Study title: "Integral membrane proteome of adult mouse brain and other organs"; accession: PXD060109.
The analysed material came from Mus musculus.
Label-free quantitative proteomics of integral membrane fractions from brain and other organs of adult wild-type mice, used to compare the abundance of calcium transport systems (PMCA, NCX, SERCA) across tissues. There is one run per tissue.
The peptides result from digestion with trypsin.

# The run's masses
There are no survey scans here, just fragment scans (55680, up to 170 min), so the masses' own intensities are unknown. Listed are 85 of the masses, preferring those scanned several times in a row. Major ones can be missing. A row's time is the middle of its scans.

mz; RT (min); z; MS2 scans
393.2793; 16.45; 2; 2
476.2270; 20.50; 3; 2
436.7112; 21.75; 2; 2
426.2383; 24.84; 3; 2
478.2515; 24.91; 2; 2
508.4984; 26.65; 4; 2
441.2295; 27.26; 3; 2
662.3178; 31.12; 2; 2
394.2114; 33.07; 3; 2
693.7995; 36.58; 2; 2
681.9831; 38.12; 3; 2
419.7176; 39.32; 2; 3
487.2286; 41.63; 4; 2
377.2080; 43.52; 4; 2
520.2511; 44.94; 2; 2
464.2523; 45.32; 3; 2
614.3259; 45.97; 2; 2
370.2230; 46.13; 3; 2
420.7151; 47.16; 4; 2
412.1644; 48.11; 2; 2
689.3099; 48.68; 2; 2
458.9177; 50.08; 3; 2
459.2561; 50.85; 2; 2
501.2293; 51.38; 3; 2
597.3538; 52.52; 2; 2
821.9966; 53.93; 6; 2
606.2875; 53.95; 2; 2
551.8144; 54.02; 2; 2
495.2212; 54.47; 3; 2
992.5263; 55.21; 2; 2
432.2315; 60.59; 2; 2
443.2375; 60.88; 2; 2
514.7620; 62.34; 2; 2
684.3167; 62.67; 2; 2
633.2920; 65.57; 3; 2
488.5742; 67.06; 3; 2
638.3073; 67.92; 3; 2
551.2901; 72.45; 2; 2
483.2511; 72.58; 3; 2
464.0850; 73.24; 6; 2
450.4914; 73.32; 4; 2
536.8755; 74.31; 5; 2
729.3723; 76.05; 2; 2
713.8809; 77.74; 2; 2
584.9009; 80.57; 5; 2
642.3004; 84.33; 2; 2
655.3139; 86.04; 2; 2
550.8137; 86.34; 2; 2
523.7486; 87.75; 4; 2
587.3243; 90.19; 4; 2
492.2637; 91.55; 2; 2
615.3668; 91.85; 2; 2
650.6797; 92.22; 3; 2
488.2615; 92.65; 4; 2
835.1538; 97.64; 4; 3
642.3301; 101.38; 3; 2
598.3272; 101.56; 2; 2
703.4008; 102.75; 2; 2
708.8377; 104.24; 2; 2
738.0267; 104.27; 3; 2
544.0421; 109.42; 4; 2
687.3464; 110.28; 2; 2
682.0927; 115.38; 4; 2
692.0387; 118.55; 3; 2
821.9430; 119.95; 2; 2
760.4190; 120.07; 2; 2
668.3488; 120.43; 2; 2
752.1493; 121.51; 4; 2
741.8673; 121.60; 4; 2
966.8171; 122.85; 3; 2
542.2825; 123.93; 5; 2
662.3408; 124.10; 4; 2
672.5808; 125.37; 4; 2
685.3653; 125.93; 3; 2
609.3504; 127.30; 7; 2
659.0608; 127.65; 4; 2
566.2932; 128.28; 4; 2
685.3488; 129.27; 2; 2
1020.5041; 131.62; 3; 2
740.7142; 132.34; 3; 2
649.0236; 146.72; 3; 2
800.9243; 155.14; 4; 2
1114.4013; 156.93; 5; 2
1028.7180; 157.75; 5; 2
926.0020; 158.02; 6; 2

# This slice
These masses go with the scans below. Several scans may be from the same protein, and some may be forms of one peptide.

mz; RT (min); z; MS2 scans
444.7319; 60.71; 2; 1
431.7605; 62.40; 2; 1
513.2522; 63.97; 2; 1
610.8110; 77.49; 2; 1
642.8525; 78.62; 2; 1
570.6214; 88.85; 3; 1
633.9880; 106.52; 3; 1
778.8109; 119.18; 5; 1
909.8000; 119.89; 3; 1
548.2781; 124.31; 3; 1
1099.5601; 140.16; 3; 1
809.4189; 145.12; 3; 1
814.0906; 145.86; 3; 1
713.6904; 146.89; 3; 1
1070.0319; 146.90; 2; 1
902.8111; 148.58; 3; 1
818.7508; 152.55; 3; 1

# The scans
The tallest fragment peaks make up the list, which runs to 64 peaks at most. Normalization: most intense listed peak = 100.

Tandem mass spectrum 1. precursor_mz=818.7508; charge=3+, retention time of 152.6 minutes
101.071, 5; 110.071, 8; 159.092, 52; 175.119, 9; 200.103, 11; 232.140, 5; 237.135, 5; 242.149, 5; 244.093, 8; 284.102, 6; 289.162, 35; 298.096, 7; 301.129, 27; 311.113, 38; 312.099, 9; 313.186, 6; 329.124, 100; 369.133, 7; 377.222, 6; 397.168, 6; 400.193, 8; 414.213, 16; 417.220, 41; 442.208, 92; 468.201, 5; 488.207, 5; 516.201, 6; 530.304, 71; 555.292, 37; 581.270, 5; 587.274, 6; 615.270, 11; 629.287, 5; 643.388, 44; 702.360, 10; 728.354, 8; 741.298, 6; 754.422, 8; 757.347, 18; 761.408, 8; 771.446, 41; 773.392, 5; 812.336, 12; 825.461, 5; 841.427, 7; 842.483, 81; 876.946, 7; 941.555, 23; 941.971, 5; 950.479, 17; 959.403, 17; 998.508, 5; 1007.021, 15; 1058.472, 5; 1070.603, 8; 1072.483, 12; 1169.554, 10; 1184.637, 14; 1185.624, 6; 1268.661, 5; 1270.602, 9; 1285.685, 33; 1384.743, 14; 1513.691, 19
Rank 1: [+27.9949]-NWLLFAC[+57.0215]HVTNEVAQLIQGGR
Match probability: 0.85
Labelled peaks:
- 101.071: immonium Q
- 110.071: immonium H
- 159.092: immonium W
- 175.119: y1+
- 200.103: AQ internal
- 232.140: y2+
- 237.135: HV internal
- 242.149: QL internal
- 244.093: NE internal
- 289.162: y3+
- 298.096: C[+57.0215]H internal
- 301.129: a2+
- 311.113: b2-H2O+
- 312.099: b2-NH3+
- 313.186: AQL internal
- 329.124: b2+
- 369.133: AC[+57.0215]H internal
- 397.168: C[+57.0215]HV internal
- 400.193: y4-NH3+
- 414.213: a3+
- 417.220: y4+
- 442.208: b3+
- 468.201: AC[+57.0215]HV internal
- 516.201: FAC[+57.0215]H internal
- 530.304: y5+
- 555.292: b4+
- 643.388: y6+
- 702.360: b5+
- 754.422: y7-NH3+
- 757.347: b12++
- 761.408: y14++
- 771.446: y7+
- 773.392: b6+
- 825.461: y8-NH3+
- 841.427: y15++
- 842.483: y8+
- 876.946: y16++
- 941.555: y9+
- 941.971: y17-NH3++
- 950.479: y17++
- 998.508: y18-NH3++
- 1007.021: y18++
- 1070.603: y10+
- 1169.554: b9+
- 1184.637: y11+
- 1268.661: y12-NH3+
- 1270.602: b10+
- 1285.685: y12+
- 1384.743: y13+
- 1513.691: b12+

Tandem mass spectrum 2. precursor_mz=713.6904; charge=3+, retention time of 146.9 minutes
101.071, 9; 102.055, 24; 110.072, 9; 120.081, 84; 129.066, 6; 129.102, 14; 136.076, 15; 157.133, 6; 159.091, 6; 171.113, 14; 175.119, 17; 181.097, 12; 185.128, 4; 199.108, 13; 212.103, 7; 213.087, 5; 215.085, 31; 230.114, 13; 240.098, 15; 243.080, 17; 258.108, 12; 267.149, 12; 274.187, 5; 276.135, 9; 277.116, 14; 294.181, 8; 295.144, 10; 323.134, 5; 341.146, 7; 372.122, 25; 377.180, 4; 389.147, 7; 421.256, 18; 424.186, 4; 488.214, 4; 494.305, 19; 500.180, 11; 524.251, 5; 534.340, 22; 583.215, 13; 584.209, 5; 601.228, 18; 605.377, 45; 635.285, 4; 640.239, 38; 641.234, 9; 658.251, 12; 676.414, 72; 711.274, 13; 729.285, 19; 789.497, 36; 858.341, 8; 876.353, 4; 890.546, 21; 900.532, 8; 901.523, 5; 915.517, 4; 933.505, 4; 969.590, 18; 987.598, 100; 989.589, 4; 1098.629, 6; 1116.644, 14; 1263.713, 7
Rank 1: C[+39.9949]VEQTGAFFEPTLAALFVR
Match probability: 0.75
Labelled peaks:
- 101.071: immonium Q
- 102.055: immonium E
- 120.081: immonium F
- 129.066: GA internal
- 157.133: LA-CO internal
- 171.113: PT-CO internal
- 175.119: y1+
- 181.097: PT-H2O internal
- 185.128: LA internal
- 199.108: PT internal
- 212.103: QT-H2O internal
- 215.085: a2+
- 230.114: QT internal
- 240.098: EQ-H2O internal
- 243.080: b2+
- 258.108: EQ internal
- 267.149: FF-CO internal
- 274.187: y2+
- 276.135: GAF internal
- 277.116: FE internal
- 295.144: FF internal
- 372.122: b3+
- 377.180: TGAF internal
- 421.256: y3+
- 424.186: FFE internal
- 494.305: y9++
- 500.180: b4+
- 534.340: y4+
- 583.215: b5-H2O+
- 601.228: b5+
- 605.377: y5+
- 640.239: b6-H2O+
- 658.251: b6+
- 676.414: y6+
- 711.274: b7-H2O+
- 729.285: b7+
- 789.497: y7+
- 858.341: b8-H2O+
- 876.353: b8+
- 890.546: y8+
- 969.590: y9-H2O+
- 987.598: y9+
- 1098.629: y10-H2O+
- 1116.644: y10+
- 1263.713: y11+

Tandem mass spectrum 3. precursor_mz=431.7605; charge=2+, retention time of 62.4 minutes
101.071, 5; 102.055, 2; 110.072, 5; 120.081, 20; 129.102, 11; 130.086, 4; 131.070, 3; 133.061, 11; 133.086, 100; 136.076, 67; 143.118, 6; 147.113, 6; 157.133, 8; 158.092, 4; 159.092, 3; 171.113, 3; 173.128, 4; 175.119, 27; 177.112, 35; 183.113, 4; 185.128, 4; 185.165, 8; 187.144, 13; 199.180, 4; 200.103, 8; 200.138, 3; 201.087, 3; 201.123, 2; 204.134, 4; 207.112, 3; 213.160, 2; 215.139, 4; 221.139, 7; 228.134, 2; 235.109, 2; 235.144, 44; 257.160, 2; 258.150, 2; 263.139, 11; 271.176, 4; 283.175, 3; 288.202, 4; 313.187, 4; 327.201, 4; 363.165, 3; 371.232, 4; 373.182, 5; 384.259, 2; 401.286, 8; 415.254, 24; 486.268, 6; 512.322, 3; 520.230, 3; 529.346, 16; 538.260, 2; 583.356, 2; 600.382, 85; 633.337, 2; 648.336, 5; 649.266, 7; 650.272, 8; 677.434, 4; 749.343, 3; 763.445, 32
Rank 1: VYAQILR
Match probability: 0.99
Labelled peaks:
- 101.071: immonium Q
- 136.076: immonium Y
- 158.092: y1-NH3+
- 175.119: y1+
- 200.103: AQ internal
- 207.112: YA-CO internal
- 235.109: YA internal
- 235.144: a2+
- 263.139: b2+
- 271.176: y2-NH3+
- 288.202: y2+
- 313.187: AQI internal
- 363.165: YAQ internal
- 384.259: y3-NH3+
- 401.286: y3+
- 512.322: y4-NH3+
- 529.346: y4+
- 583.356: y5-NH3+
- 600.382: y5+
- 763.445: y6+

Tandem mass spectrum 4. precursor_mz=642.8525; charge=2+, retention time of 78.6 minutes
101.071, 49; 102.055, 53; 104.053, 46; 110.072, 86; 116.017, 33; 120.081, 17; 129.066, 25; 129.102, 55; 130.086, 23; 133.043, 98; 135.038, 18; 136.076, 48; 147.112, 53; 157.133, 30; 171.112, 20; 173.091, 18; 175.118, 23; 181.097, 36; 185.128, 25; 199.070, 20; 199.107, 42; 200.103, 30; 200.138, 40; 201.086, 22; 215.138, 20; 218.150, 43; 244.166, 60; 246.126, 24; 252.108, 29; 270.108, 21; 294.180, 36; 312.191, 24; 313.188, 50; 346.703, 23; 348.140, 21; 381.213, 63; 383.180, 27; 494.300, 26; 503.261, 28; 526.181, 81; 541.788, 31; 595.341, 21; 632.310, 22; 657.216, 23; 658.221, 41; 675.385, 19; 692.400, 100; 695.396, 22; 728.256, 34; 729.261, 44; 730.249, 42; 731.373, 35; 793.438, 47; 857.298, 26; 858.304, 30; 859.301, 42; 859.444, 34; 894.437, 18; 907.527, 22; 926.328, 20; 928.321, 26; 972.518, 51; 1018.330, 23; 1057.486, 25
Rank 1: LAQLQVEMGAPK
Match probability: 0.99
Labelled peaks:
- 101.071: immonium Q
- 102.055: immonium E
- 104.053: immonium M
- 129.102: y1-H2O+
- 130.086: y1-NH3+
- 147.112: y1+
- 157.133: a2+
- 185.128: b2+
- 244.166: y2+
- 313.188: b3+
- 503.261: y5+
- 541.788: y10-H2O++
- 632.310: y6+
- 731.373: y7+
- 859.444: y8+
- 972.518: y9+
Looks chimeric with: HNNC[+57.0215]MAEC[+57.0215]LTPTIYAK, charge 3, m/z 641.62; its peaks: y2+ 218.150, b2+ 252.108, y3+ 381.213, y4+ 494.300, b4+ 526.181, y5+ 595.341, y6+ 692.400, b6+ 728.256, b7+ 857.298

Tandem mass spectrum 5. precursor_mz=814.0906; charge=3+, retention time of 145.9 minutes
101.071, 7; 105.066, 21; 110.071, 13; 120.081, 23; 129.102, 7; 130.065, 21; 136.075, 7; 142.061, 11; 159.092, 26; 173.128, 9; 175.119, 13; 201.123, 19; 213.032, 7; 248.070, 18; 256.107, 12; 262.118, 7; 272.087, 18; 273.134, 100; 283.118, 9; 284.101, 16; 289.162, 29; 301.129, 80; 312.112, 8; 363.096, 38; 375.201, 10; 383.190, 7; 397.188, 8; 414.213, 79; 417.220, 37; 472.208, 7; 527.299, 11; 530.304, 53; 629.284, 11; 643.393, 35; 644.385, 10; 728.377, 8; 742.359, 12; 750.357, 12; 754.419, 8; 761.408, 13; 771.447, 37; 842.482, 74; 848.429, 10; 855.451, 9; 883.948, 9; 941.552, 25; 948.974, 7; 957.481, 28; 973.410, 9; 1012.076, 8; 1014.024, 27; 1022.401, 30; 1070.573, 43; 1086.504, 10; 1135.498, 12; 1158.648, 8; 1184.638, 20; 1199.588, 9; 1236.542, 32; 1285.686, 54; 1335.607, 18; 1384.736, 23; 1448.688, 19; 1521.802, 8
Against scan 1, the neutral mass is about 13.98 Da lighter. Shared peaks include that scan's y5+, y6+, y7+, y8+, y9+, y11+, y12+ and y14++. Moved by the same mass, divided by the ion's charge: scan 1's b12++ to 750.357.
Rank 1: NWLLFAC[+71.0371]HVTNEVAQLIQGGR
Match probability: 0.90
Labelled peaks:
- 101.071: immonium Q
- 110.071: immonium H
- 120.081: immonium F
- 159.092: immonium W
- 173.128: VT-CO internal
- 175.119: y1+
- 201.123: VT internal
- 273.134: a2+
- 283.118: b2-H2O+
- 284.101: b2-NH3+
- 289.162: y3+
- 301.129: b2+
- 312.112: C[+71.0371]H internal
- 397.188: b3-NH3+
- 414.213: b3+
- 417.220: y4+
- 527.299: b4+
- 530.304: y5+
- 643.393: y6+
- 728.377: b6-NH3+
- 750.357: b12++
- 754.419: y7-NH3+
- 761.408: y14++
- 771.447: y7+
- 842.482: y8+
- 848.429: y15++
- 883.948: y16++
- 941.552: y9+
- 948.974: y17-NH3++
- 957.481: y17++
- 1014.024: y18++
- 1070.573: y19++
- 1184.638: y11+
- 1285.686: y12+
- 1521.802: y14+

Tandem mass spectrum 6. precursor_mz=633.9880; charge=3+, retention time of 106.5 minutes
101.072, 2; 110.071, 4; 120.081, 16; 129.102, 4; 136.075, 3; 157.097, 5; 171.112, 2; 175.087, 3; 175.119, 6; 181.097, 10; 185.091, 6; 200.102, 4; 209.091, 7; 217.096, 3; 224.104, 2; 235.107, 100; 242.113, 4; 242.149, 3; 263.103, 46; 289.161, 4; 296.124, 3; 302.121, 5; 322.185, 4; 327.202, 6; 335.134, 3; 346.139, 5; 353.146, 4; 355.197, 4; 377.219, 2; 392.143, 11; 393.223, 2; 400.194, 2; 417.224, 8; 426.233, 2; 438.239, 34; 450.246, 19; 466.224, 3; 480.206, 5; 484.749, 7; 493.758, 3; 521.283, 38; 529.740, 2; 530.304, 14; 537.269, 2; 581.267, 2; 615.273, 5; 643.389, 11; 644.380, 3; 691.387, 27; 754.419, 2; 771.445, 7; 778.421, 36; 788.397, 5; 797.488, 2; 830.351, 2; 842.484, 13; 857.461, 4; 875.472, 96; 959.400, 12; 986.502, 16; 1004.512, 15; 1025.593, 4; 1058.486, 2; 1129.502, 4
Relative to scan 5, this peptide measures about 540.31 Da lighter. Recurring here: that scan's y1+, y3+, y4+, y5+, y6+, y7+ and y8+. Shifted by that mass, divided by the ion's charge: scan 5's b12++ to 480.206 (b8++ here).
Rank 1: FAC[+57.0215]HVTNEVAQLIQGGR
Match probability: 0.99
Labelled peaks:
- 101.072: immonium Q
- 110.071: immonium H
- 120.081: immonium F
- 175.119: y1+
- 289.161: y3+
- 400.194: y4-NH3+
- 417.224: y4+
- 480.206: b8++
- 529.740: b9++
- 530.304: y5+
- 615.273: b5+
- 643.389: y6+
- 754.419: y7-NH3+
- 771.445: y7+
- 830.351: b7+
- 842.484: y8+
- 959.400: b8+
- 1058.486: b9+
- 1129.502: b10+

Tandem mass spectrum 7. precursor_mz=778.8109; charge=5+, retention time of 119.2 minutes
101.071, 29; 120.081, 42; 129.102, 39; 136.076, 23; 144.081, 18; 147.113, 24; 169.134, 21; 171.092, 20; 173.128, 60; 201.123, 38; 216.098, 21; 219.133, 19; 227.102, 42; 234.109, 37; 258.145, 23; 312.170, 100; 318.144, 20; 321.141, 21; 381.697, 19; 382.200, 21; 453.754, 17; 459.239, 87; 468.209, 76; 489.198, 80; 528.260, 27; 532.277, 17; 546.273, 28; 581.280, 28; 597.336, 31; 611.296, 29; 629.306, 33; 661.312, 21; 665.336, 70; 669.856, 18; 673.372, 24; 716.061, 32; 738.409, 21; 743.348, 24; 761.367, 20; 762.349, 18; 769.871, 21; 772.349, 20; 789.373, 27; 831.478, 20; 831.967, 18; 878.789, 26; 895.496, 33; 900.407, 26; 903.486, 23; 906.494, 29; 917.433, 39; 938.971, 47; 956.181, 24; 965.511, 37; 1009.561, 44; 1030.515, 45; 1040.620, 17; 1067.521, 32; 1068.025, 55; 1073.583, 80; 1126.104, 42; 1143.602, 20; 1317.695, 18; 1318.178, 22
Rank 1: AYLRPHPAPPHTPIIQIDQPEFDILLQQEQEQK
Match probability: 0.90
Labelled peaks:
- 101.071: immonium Q
- 120.081: immonium F
- 129.102: y1-H2O+
- 136.076: immonium Y
- 147.113: y1+
- 258.145: y2-NH3+
- 453.754: b8++
- 489.198: PEFD internal
- 532.277: y4+
- 597.336: b16+++
- 661.312: y5+
- 669.856: b12++
- 673.372: b18+++
- 716.061: b19+++
- 738.409: b6+
- 772.349: y6-NH3+
- 789.373: y6+
- 831.478: b15++
- 878.789: b23+++
- 895.496: b16++
- 900.407: y7-NH3+
- 906.494: b8+
- 917.433: y7+
- 1009.561: b18++
- 1030.515: y8+
- 1073.583: b19++
- 1143.602: y9+
- 1317.695: b23++
- 1318.178: y22-H2O++

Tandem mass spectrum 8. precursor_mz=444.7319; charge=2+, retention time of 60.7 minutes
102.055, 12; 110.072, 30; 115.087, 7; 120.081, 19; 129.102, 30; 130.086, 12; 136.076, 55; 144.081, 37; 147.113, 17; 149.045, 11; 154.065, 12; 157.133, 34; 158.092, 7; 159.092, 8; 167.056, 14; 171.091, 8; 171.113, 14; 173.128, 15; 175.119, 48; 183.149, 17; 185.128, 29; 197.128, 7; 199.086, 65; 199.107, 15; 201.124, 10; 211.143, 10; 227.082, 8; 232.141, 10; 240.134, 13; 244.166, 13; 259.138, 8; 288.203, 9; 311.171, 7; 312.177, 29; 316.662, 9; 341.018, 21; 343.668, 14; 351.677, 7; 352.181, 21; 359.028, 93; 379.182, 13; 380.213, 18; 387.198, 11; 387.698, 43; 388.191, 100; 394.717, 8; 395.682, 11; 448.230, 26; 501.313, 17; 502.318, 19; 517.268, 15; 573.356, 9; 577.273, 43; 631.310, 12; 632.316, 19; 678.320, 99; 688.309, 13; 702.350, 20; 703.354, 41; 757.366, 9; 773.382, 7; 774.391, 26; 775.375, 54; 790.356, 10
Rank 1: LPTEWSR
Match probability: 0.99
Labelled peaks:
- 102.055: immonium E
- 158.092: y1-NH3+
- 159.092: immonium W
- 175.119: y1+
- 183.149: a2+
- 211.143: b2+
- 379.182: y6-H2O++
- 388.191: y6++
- 448.230: y3+
- 577.273: y4+
- 678.320: y5+
- 757.366: y6-H2O+
- 775.375: y6+

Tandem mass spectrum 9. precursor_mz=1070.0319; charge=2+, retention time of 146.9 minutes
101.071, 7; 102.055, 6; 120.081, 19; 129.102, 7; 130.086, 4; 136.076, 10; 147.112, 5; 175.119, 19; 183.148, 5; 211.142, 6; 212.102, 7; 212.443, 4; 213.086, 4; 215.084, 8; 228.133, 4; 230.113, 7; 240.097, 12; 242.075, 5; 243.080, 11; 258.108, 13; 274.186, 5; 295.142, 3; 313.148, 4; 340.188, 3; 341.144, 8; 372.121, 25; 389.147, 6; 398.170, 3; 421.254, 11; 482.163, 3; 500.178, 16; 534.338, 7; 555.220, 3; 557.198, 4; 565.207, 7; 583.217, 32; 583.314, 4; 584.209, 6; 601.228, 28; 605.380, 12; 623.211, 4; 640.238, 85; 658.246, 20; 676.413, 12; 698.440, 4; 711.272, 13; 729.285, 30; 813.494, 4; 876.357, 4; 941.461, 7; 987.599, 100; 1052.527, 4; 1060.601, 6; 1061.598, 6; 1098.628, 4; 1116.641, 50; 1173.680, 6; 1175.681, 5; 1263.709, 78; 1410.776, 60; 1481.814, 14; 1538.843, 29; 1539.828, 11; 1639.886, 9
Rank 1: C[+39.9949]VEQTGAFFEPTLAALFVR
Match probability: 0.75
Labelled peaks:
- 101.071: immonium Q
- 102.055: immonium E
- 120.081: immonium F
- 175.119: y1+
- 212.102: QT-H2O internal
- 215.084: a2+
- 230.113: QT internal
- 240.097: EQ-H2O internal
- 243.080: b2+
- 258.108: EQ internal
- 274.186: y2+
- 295.142: FF internal
- 372.121: b3+
- 421.254: y3+
- 482.163: b4-H2O+
- 500.178: b4+
- 534.338: y4+
- 583.217: b5-H2O+
- 584.209: b5-NH3+
- 601.228: b5+
- 605.380: y5+
- 640.238: b6-H2O+
- 658.246: b6+
- 676.413: y6+
- 711.272: b7-H2O+
- 729.285: b7+
- 876.357: b8+
- 987.599: y9+
- 1098.628: y10-H2O+
- 1116.641: y10+
- 1263.709: y11+
- 1410.776: y12+
- 1481.814: y13+
- 1538.843: y14+
- 1639.886: y15+

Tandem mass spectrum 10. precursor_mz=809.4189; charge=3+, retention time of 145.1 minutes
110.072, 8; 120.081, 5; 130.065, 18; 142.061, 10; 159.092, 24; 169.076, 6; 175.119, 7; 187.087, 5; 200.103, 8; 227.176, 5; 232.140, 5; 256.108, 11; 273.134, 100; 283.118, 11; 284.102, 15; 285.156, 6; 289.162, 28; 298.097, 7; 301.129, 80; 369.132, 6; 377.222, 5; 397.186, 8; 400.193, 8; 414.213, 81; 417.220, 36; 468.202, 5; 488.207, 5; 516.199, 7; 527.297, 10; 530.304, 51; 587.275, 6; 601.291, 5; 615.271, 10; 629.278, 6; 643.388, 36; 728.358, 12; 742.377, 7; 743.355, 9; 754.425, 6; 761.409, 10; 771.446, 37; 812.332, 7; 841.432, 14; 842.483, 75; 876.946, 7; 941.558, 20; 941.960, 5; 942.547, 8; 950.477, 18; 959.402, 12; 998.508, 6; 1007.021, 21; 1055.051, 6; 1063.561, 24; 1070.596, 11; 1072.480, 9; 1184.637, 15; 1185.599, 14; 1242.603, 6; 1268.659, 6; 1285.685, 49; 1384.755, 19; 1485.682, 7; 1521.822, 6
Relative to scan 5, the neutral mass is about 14.02 Da lighter. Recurring here: that scan's y6+, y7+, y8+, y9+, y11+, y12+, y14+ and y14++. Moved by the same mass, divided by the ion's charge: that scan's b12++ to 743.355, y15++ to 841.432, y16++ to 876.946, y17++ to 950.477, y18++ to 1007.021.
Rank 1: NWLLFAC[+57.0215]HVTNEVAQLIQGGR
Match probability: 0.99
Labelled peaks:
- 110.072: immonium H
- 120.081: immonium F
- 159.092: immonium W
- 175.119: y1+
- 200.103: AQ internal
- 227.176: LL internal
- 232.140: y2+
- 273.134: a2+
- 283.118: b2-H2O+
- 284.102: b2-NH3+
- 289.162: y3+
- 298.097: C[+57.0215]H internal
- 301.129: b2+
- 369.132: AC[+57.0215]H internal
- 397.186: b3-NH3+
- 400.193: y4-NH3+
- 414.213: b3+
- 417.220: y4+
- 468.202: AC[+57.0215]HV internal
- 516.199: FAC[+57.0215]H internal
- 527.297: b4+
- 530.304: y5+
- 643.388: y6+
- 743.355: b12++
- 754.425: y7-NH3+
- 761.409: y14++
- 771.446: y7+
- 841.432: y15++
- 842.483: y8+
- 876.946: y16++
- 941.558: y9+
- 941.960: y17-NH3++
- 950.477: y17++
- 998.508: y18-NH3++
- 1007.021: y18++
- 1055.051: y19-NH3++
- 1063.561: y19++
- 1070.596: y10+
- 1184.637: y11+
- 1242.603: b10+
- 1268.659: y12-NH3+
- 1285.685: y12+
- 1384.755: y13+
- 1485.682: b12+
- 1521.822: y14+

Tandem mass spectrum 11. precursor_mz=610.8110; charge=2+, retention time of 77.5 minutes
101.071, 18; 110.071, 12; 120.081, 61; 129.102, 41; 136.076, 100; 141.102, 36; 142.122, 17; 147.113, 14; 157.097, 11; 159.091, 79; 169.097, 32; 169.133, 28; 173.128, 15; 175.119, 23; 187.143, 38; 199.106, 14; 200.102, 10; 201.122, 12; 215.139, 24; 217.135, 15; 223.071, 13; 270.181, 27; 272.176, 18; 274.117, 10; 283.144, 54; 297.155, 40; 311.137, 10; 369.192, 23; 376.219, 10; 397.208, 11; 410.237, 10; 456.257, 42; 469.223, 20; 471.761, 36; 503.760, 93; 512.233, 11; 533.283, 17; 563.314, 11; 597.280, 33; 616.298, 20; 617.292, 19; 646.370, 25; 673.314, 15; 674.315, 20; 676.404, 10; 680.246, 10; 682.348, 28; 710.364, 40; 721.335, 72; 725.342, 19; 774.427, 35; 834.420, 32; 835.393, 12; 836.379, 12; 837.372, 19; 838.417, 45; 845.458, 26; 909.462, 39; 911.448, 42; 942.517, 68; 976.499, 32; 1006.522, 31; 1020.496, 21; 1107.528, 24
Rank 1: LSWISEETQK
Match probability: 0.99
Labelled peaks:
- 101.071: immonium Q
- 129.102: y1-H2O+
- 147.113: y1+
- 159.091: immonium W
- 173.128: a2+
- 201.122: b2+
- 369.192: b3-H2O+
- 376.219: y3+
- 616.298: y5-H2O+
- 721.335: y6+
- 834.420: y7+
- 1020.496: y8+
- 1107.528: y9+
Looks chimeric with: LTPAQLQFM[+15.9949]R, charge 2, m/z 610.83; its peaks: y1+ 175.119, b2+ 215.139, y3+ 469.223, y4+ 597.280, y5+ 710.364, y6+ 838.417, y7+ 909.462

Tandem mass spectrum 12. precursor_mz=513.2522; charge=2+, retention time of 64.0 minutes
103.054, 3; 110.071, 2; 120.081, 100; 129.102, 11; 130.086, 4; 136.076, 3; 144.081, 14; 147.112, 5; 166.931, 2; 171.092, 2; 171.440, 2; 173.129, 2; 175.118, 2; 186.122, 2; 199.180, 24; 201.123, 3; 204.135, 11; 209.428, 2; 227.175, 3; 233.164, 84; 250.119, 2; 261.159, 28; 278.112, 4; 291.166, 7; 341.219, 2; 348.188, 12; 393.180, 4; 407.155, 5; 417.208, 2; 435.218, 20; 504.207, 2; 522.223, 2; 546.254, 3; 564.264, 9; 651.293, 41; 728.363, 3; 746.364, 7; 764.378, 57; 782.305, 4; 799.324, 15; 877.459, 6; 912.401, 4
Rank 1: LINYEMS[+27.9949]K
Match probability: 0.70
Labelled peaks:
- 129.102: y1-H2O+
- 130.086: y1-NH3+
- 136.076: immonium Y
- 147.112: y1+
- 199.180: a2+
- 227.175: b2+
- 341.219: b3+
- 393.180: y3+
- 407.155: NYE internal
- 504.207: y4-H2O+
- 522.223: y4+
- 782.305: y6-NH3+
- 799.324: y6+

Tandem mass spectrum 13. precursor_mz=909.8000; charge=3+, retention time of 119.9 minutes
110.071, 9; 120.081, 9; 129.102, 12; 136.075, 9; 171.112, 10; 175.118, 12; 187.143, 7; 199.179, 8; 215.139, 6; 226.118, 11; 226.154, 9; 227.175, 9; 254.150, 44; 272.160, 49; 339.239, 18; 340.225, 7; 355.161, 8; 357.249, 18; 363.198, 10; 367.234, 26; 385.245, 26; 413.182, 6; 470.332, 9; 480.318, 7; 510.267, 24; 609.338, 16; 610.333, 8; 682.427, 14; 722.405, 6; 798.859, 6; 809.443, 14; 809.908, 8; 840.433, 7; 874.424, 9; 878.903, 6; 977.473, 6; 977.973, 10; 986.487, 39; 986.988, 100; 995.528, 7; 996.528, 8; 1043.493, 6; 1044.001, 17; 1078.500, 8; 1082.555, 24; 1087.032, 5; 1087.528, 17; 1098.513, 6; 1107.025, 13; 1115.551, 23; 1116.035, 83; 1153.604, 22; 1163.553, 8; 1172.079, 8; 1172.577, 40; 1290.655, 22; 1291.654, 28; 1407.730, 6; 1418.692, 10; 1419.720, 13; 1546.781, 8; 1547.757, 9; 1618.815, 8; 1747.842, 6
Rank 1: LGTLLGSNPQEAQQHASWSIVFTSR
Match probability: 0.99
Labelled peaks:
- 110.071: immonium H
- 120.081: immonium F
- 171.112: b2+
- 175.118: y1+
- 187.143: TL-CO internal
- 199.179: LL-CO internal
- 215.139: TL internal
- 226.118: PQ internal
- 227.175: LL internal
- 254.150: b3-H2O+
- 272.160: b3+
- 355.161: PQE internal
- 357.249: a4+
- 363.198: y3+
- 367.234: b4-H2O+
- 385.245: b4+
- 480.318: b5-H2O+
- 510.267: y4+
- 609.338: y5+
- 809.443: y7+
- 977.473: y17-H2O++
- 977.973: y17-NH3++
- 986.487: y17++
- 995.528: y8+
- 996.528: y8+ isotope
- 1043.493: y18++
- 1078.500: y19-NH3++
- 1082.555: y9+
- 1087.032: y19++
- 1107.025: y20-NH3++
- 1115.551: y20++
- 1153.604: y10+
- 1163.553: y21-NH3++
- 1172.079: y21++
- 1290.655: y11+
- 1291.654: b13-H2O+
- 1419.720: b14-H2O+
- 1546.781: y13+

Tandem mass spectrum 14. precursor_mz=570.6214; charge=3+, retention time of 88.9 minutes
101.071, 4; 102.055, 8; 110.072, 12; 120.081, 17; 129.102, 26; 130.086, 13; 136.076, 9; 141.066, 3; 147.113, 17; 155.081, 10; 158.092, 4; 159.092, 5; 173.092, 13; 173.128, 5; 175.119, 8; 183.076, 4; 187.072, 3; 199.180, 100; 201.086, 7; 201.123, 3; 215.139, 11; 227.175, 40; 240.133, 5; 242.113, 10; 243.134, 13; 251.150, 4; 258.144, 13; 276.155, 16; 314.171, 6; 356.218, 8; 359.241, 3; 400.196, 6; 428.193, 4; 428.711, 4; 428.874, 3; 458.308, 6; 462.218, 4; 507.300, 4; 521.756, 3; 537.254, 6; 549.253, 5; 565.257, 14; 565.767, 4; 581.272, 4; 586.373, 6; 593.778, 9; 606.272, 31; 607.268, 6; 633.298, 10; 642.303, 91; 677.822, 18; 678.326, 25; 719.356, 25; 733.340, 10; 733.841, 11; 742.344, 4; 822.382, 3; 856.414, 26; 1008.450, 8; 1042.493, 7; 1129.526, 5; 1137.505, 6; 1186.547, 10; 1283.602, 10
Rank 1: LLEAPGSWHLGSGEEK
Match probability: 0.99
Labelled peaks:
- 102.055: immonium E
- 110.072: immonium H
- 129.102: y1-H2O+
- 130.086: y1-NH3+
- 147.113: y1+
- 155.081: PG internal
- 159.092: immonium W
- 173.092: EA-CO internal
- 183.076: EA-H2O internal
- 187.072: GE internal
- 199.180: a2+
- 201.086: EA internal
- 215.139: LE-CO internal
- 227.175: b2+
- 242.113: PGS internal
- 243.134: LE internal
- 251.150: HL internal
- 258.144: y2-H2O+
- 276.155: y2+
- 314.171: LEA internal
- 356.218: b3+
- 428.193: PGSW internal
- 428.711: y8++
- 462.218: y4+
- 521.756: y9++
- 549.253: y5+
- 593.778: y11++
- 606.272: y6+
- 633.298: y12-H2O++
- 642.303: y12++
- 677.822: y13++
- 678.326: y13++ isotope
- 719.356: y7+
- 733.340: y14-H2O++
- 733.841: y14-H2O++ isotope
- 742.344: y14++
- 856.414: y8+
- 1042.493: y9+
- 1129.526: y10+
- 1186.547: y11+
- 1283.602: y12+

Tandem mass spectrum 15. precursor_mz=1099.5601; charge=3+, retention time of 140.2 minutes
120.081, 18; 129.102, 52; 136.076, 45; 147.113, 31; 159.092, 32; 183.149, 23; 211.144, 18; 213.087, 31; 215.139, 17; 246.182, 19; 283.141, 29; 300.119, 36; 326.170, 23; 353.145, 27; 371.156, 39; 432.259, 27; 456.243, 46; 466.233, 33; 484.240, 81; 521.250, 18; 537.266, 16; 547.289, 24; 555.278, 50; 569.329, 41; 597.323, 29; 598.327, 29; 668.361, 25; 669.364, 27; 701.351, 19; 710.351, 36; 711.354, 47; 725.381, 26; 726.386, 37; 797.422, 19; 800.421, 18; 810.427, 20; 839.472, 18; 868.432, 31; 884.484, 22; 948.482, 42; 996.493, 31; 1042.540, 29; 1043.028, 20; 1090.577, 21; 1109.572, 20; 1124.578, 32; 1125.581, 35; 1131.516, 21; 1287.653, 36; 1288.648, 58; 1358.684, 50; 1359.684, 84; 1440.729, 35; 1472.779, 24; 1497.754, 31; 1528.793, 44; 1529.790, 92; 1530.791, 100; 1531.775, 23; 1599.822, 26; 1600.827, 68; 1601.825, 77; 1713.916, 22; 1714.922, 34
Rank 1: AVKPDIATQEYNDIQLGPSFLQSFLSC[+57.0215]VR
Match probability: 0.60
Labelled peaks:
- 120.081: immonium F
- 136.076: immonium Y
- 521.250: y4+
- 868.432: y7+
- 996.493: y8+
- 1109.572: y9+
- 1440.729: y12+
- 1497.754: y13+
Looks chimeric with: LPDSALAGLAYSNLVYDWVK, charge 2, m/z 1098.07; its peaks: y1+ 147.113, b2+ 211.144, y2+ 246.182, b3+ 326.170, y3+ 432.259, b5+ 484.240, y4+ 547.289, b6+ 597.323, b7+ 668.361, y5+ 710.351, b8+ 725.381

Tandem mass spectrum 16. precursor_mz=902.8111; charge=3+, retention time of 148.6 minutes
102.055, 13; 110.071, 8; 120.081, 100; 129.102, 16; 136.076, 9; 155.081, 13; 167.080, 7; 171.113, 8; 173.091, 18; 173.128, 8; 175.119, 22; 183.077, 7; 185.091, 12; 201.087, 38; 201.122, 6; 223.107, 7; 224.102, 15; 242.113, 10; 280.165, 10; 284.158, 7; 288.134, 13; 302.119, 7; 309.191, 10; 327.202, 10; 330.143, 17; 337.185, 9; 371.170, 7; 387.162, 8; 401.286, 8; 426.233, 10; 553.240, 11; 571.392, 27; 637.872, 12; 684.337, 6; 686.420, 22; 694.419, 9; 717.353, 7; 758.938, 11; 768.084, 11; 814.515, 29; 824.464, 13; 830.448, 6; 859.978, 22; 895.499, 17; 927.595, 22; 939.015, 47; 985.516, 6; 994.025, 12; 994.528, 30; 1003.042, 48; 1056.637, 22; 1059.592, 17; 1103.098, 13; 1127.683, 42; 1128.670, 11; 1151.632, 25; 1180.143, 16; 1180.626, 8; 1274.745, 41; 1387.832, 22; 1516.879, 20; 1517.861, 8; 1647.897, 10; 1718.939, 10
Rank 1: EAFGPSIQSAAMELFAEIKDAVIIR
Match probability: 0.99
Labelled peaks:
- 102.055: a1+
- 120.081: immonium F
- 155.081: GP internal
- 167.080: PS-H2O internal
- 171.113: AV internal
- 173.091: a2+
- 173.128: SI-CO internal
- 175.119: y1+
- 183.077: b2-H2O+
- 185.091: PS internal
- 201.087: b2+
- 201.122: SI internal
- 224.102: GPS-H2O internal
- 242.113: GPS internal
- 330.143: b3-H2O+
- 387.162: b4-H2O+
- 401.286: y3+
- 426.233: PSIQ internal
- 571.392: y5+
- 637.872: y11++
- 684.337: b7-H2O+
- 686.420: y6+
- 694.419: y12++
- 758.938: y13++
- 814.515: y7+
- 824.464: y14++
- 859.978: y15++
- 895.499: y16++
- 927.595: y8+
- 939.015: y17++
- 994.025: y18-H2O++
- 994.528: y18-NH3++
- 1003.042: y18++
- 1056.637: y9+
- 1059.592: y19++
- 1103.098: y20++
- 1127.683: y10+
- 1151.632: y21++
- 1180.143: y22++
- 1274.745: y11+
- 1387.832: y12+
- 1516.879: y13+
- 1647.897: y14+
- 1718.939: y15+

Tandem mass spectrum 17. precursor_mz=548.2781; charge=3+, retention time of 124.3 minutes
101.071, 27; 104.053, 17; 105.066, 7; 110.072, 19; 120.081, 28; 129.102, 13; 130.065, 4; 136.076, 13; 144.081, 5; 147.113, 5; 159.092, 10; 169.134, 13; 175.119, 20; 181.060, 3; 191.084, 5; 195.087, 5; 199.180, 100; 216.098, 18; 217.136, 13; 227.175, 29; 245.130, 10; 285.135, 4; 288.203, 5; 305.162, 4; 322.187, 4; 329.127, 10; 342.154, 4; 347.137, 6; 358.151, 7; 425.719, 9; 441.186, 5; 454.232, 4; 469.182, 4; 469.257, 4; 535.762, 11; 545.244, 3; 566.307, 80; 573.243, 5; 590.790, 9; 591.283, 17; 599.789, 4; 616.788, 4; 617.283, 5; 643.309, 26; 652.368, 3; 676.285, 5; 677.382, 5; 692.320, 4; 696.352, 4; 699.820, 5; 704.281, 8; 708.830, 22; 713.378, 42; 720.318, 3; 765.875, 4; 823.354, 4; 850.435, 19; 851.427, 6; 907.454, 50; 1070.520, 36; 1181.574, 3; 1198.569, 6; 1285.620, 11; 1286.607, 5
Rank 1: LLMSQYGHFPFFR
Match probability: 0.99
Labelled peaks:
- 101.071: immonium Q
- 104.053: immonium M
- 110.072: immonium H
- 120.081: immonium F
- 136.076: immonium Y
- 175.119: y1+
- 195.087: GH internal
- 199.180: a2+
- 216.098: SQ internal
- 217.136: LM-CO internal
- 227.175: b2+
- 245.130: LM internal
- 285.135: HF internal
- 305.162: y2-NH3+
- 322.187: y2+
- 329.127: MSQ-H2O internal
- 342.154: GHF internal
- 347.137: MSQ internal
- 358.151: YGH internal
- 425.719: y6++
- 454.232: y7++
- 469.257: y3+
- 535.762: y8++
- 566.307: y4+
- 591.283: y9-NH3++
- 599.789: y9++
- 643.309: y10++
- 696.352: y5-NH3+
- 699.820: y11-H2O++
- 708.830: y11++
- 713.378: y5+
- 850.435: y6+
- 907.454: y7+
- 1070.520: y8+
- 1198.569: y9+
- 1285.620: y10+

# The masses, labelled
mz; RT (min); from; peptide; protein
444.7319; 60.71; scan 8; LPTEWSR; Kel
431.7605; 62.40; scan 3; VYAQILR; Kel
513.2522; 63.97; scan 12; LINYEMS[+27.9949]K (uncertain); Mpc1, if the peptide is right
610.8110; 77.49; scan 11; LSWISEETQK; Kel
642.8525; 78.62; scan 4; LAQLQVEMGAPK; Kel
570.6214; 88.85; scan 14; LLEAPGSWHLGSGEEK; Kel
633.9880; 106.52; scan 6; FAC[+57.0215]HVTNEVAQLIQGGR; Mpc1
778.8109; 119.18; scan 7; AYLRPHPAPPHTPIIQIDQPEFDILLQQEQEQK; Kel
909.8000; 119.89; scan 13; LGTLLGSNPQEAQQHASWSIVFTSR; Kel
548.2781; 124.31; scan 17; LLMSQYGHFPFFR; Kel
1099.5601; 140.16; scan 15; AVKPDIATQEYNDIQLGPSFLQSFLSC[+57.0215]VR (uncertain); Kel, if the peptide is right
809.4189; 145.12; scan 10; NWLLFAC[+57.0215]HVTNEVAQLIQGGR; Mpc1
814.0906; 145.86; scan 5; NWLLFAC[+71.0371]HVTNEVAQLIQGGR; Mpc1
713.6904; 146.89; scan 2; C[+39.9949]VEQTGAFFEPTLAALFVR (uncertain); Kel, if the peptide is right
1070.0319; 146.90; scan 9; C[+39.9949]VEQTGAFFEPTLAALFVR (uncertain); Kel, if the peptide is right
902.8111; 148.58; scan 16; EAFGPSIQSAAMELFAEIKDAVIIR; Kel
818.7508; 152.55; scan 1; [+27.9949]-NWLLFAC[+57.0215]HVTNEVAQLIQGGR; Mpc1

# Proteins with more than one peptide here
- Scans 1, 5, 6 and 10: 2 peptides of Mitochondrial pyruvate carrier 1 (Mpc1, P63030). These scans cover residues 77-97 of its 109 residues. Scan 12 may belong here too.
- Scans 3, 4, 7, 8, 11, 13, 14, 16 and 17: 9 peptides of Kell blood group glycoprotein homolog (Kel, Q9EQF2). These scans cover residues 15-21, 113-128, 177-229, 238-262, 410-434, 438-447 and 453-464 of its 713 residues. Scans 2, 9 and 15 may belong here too.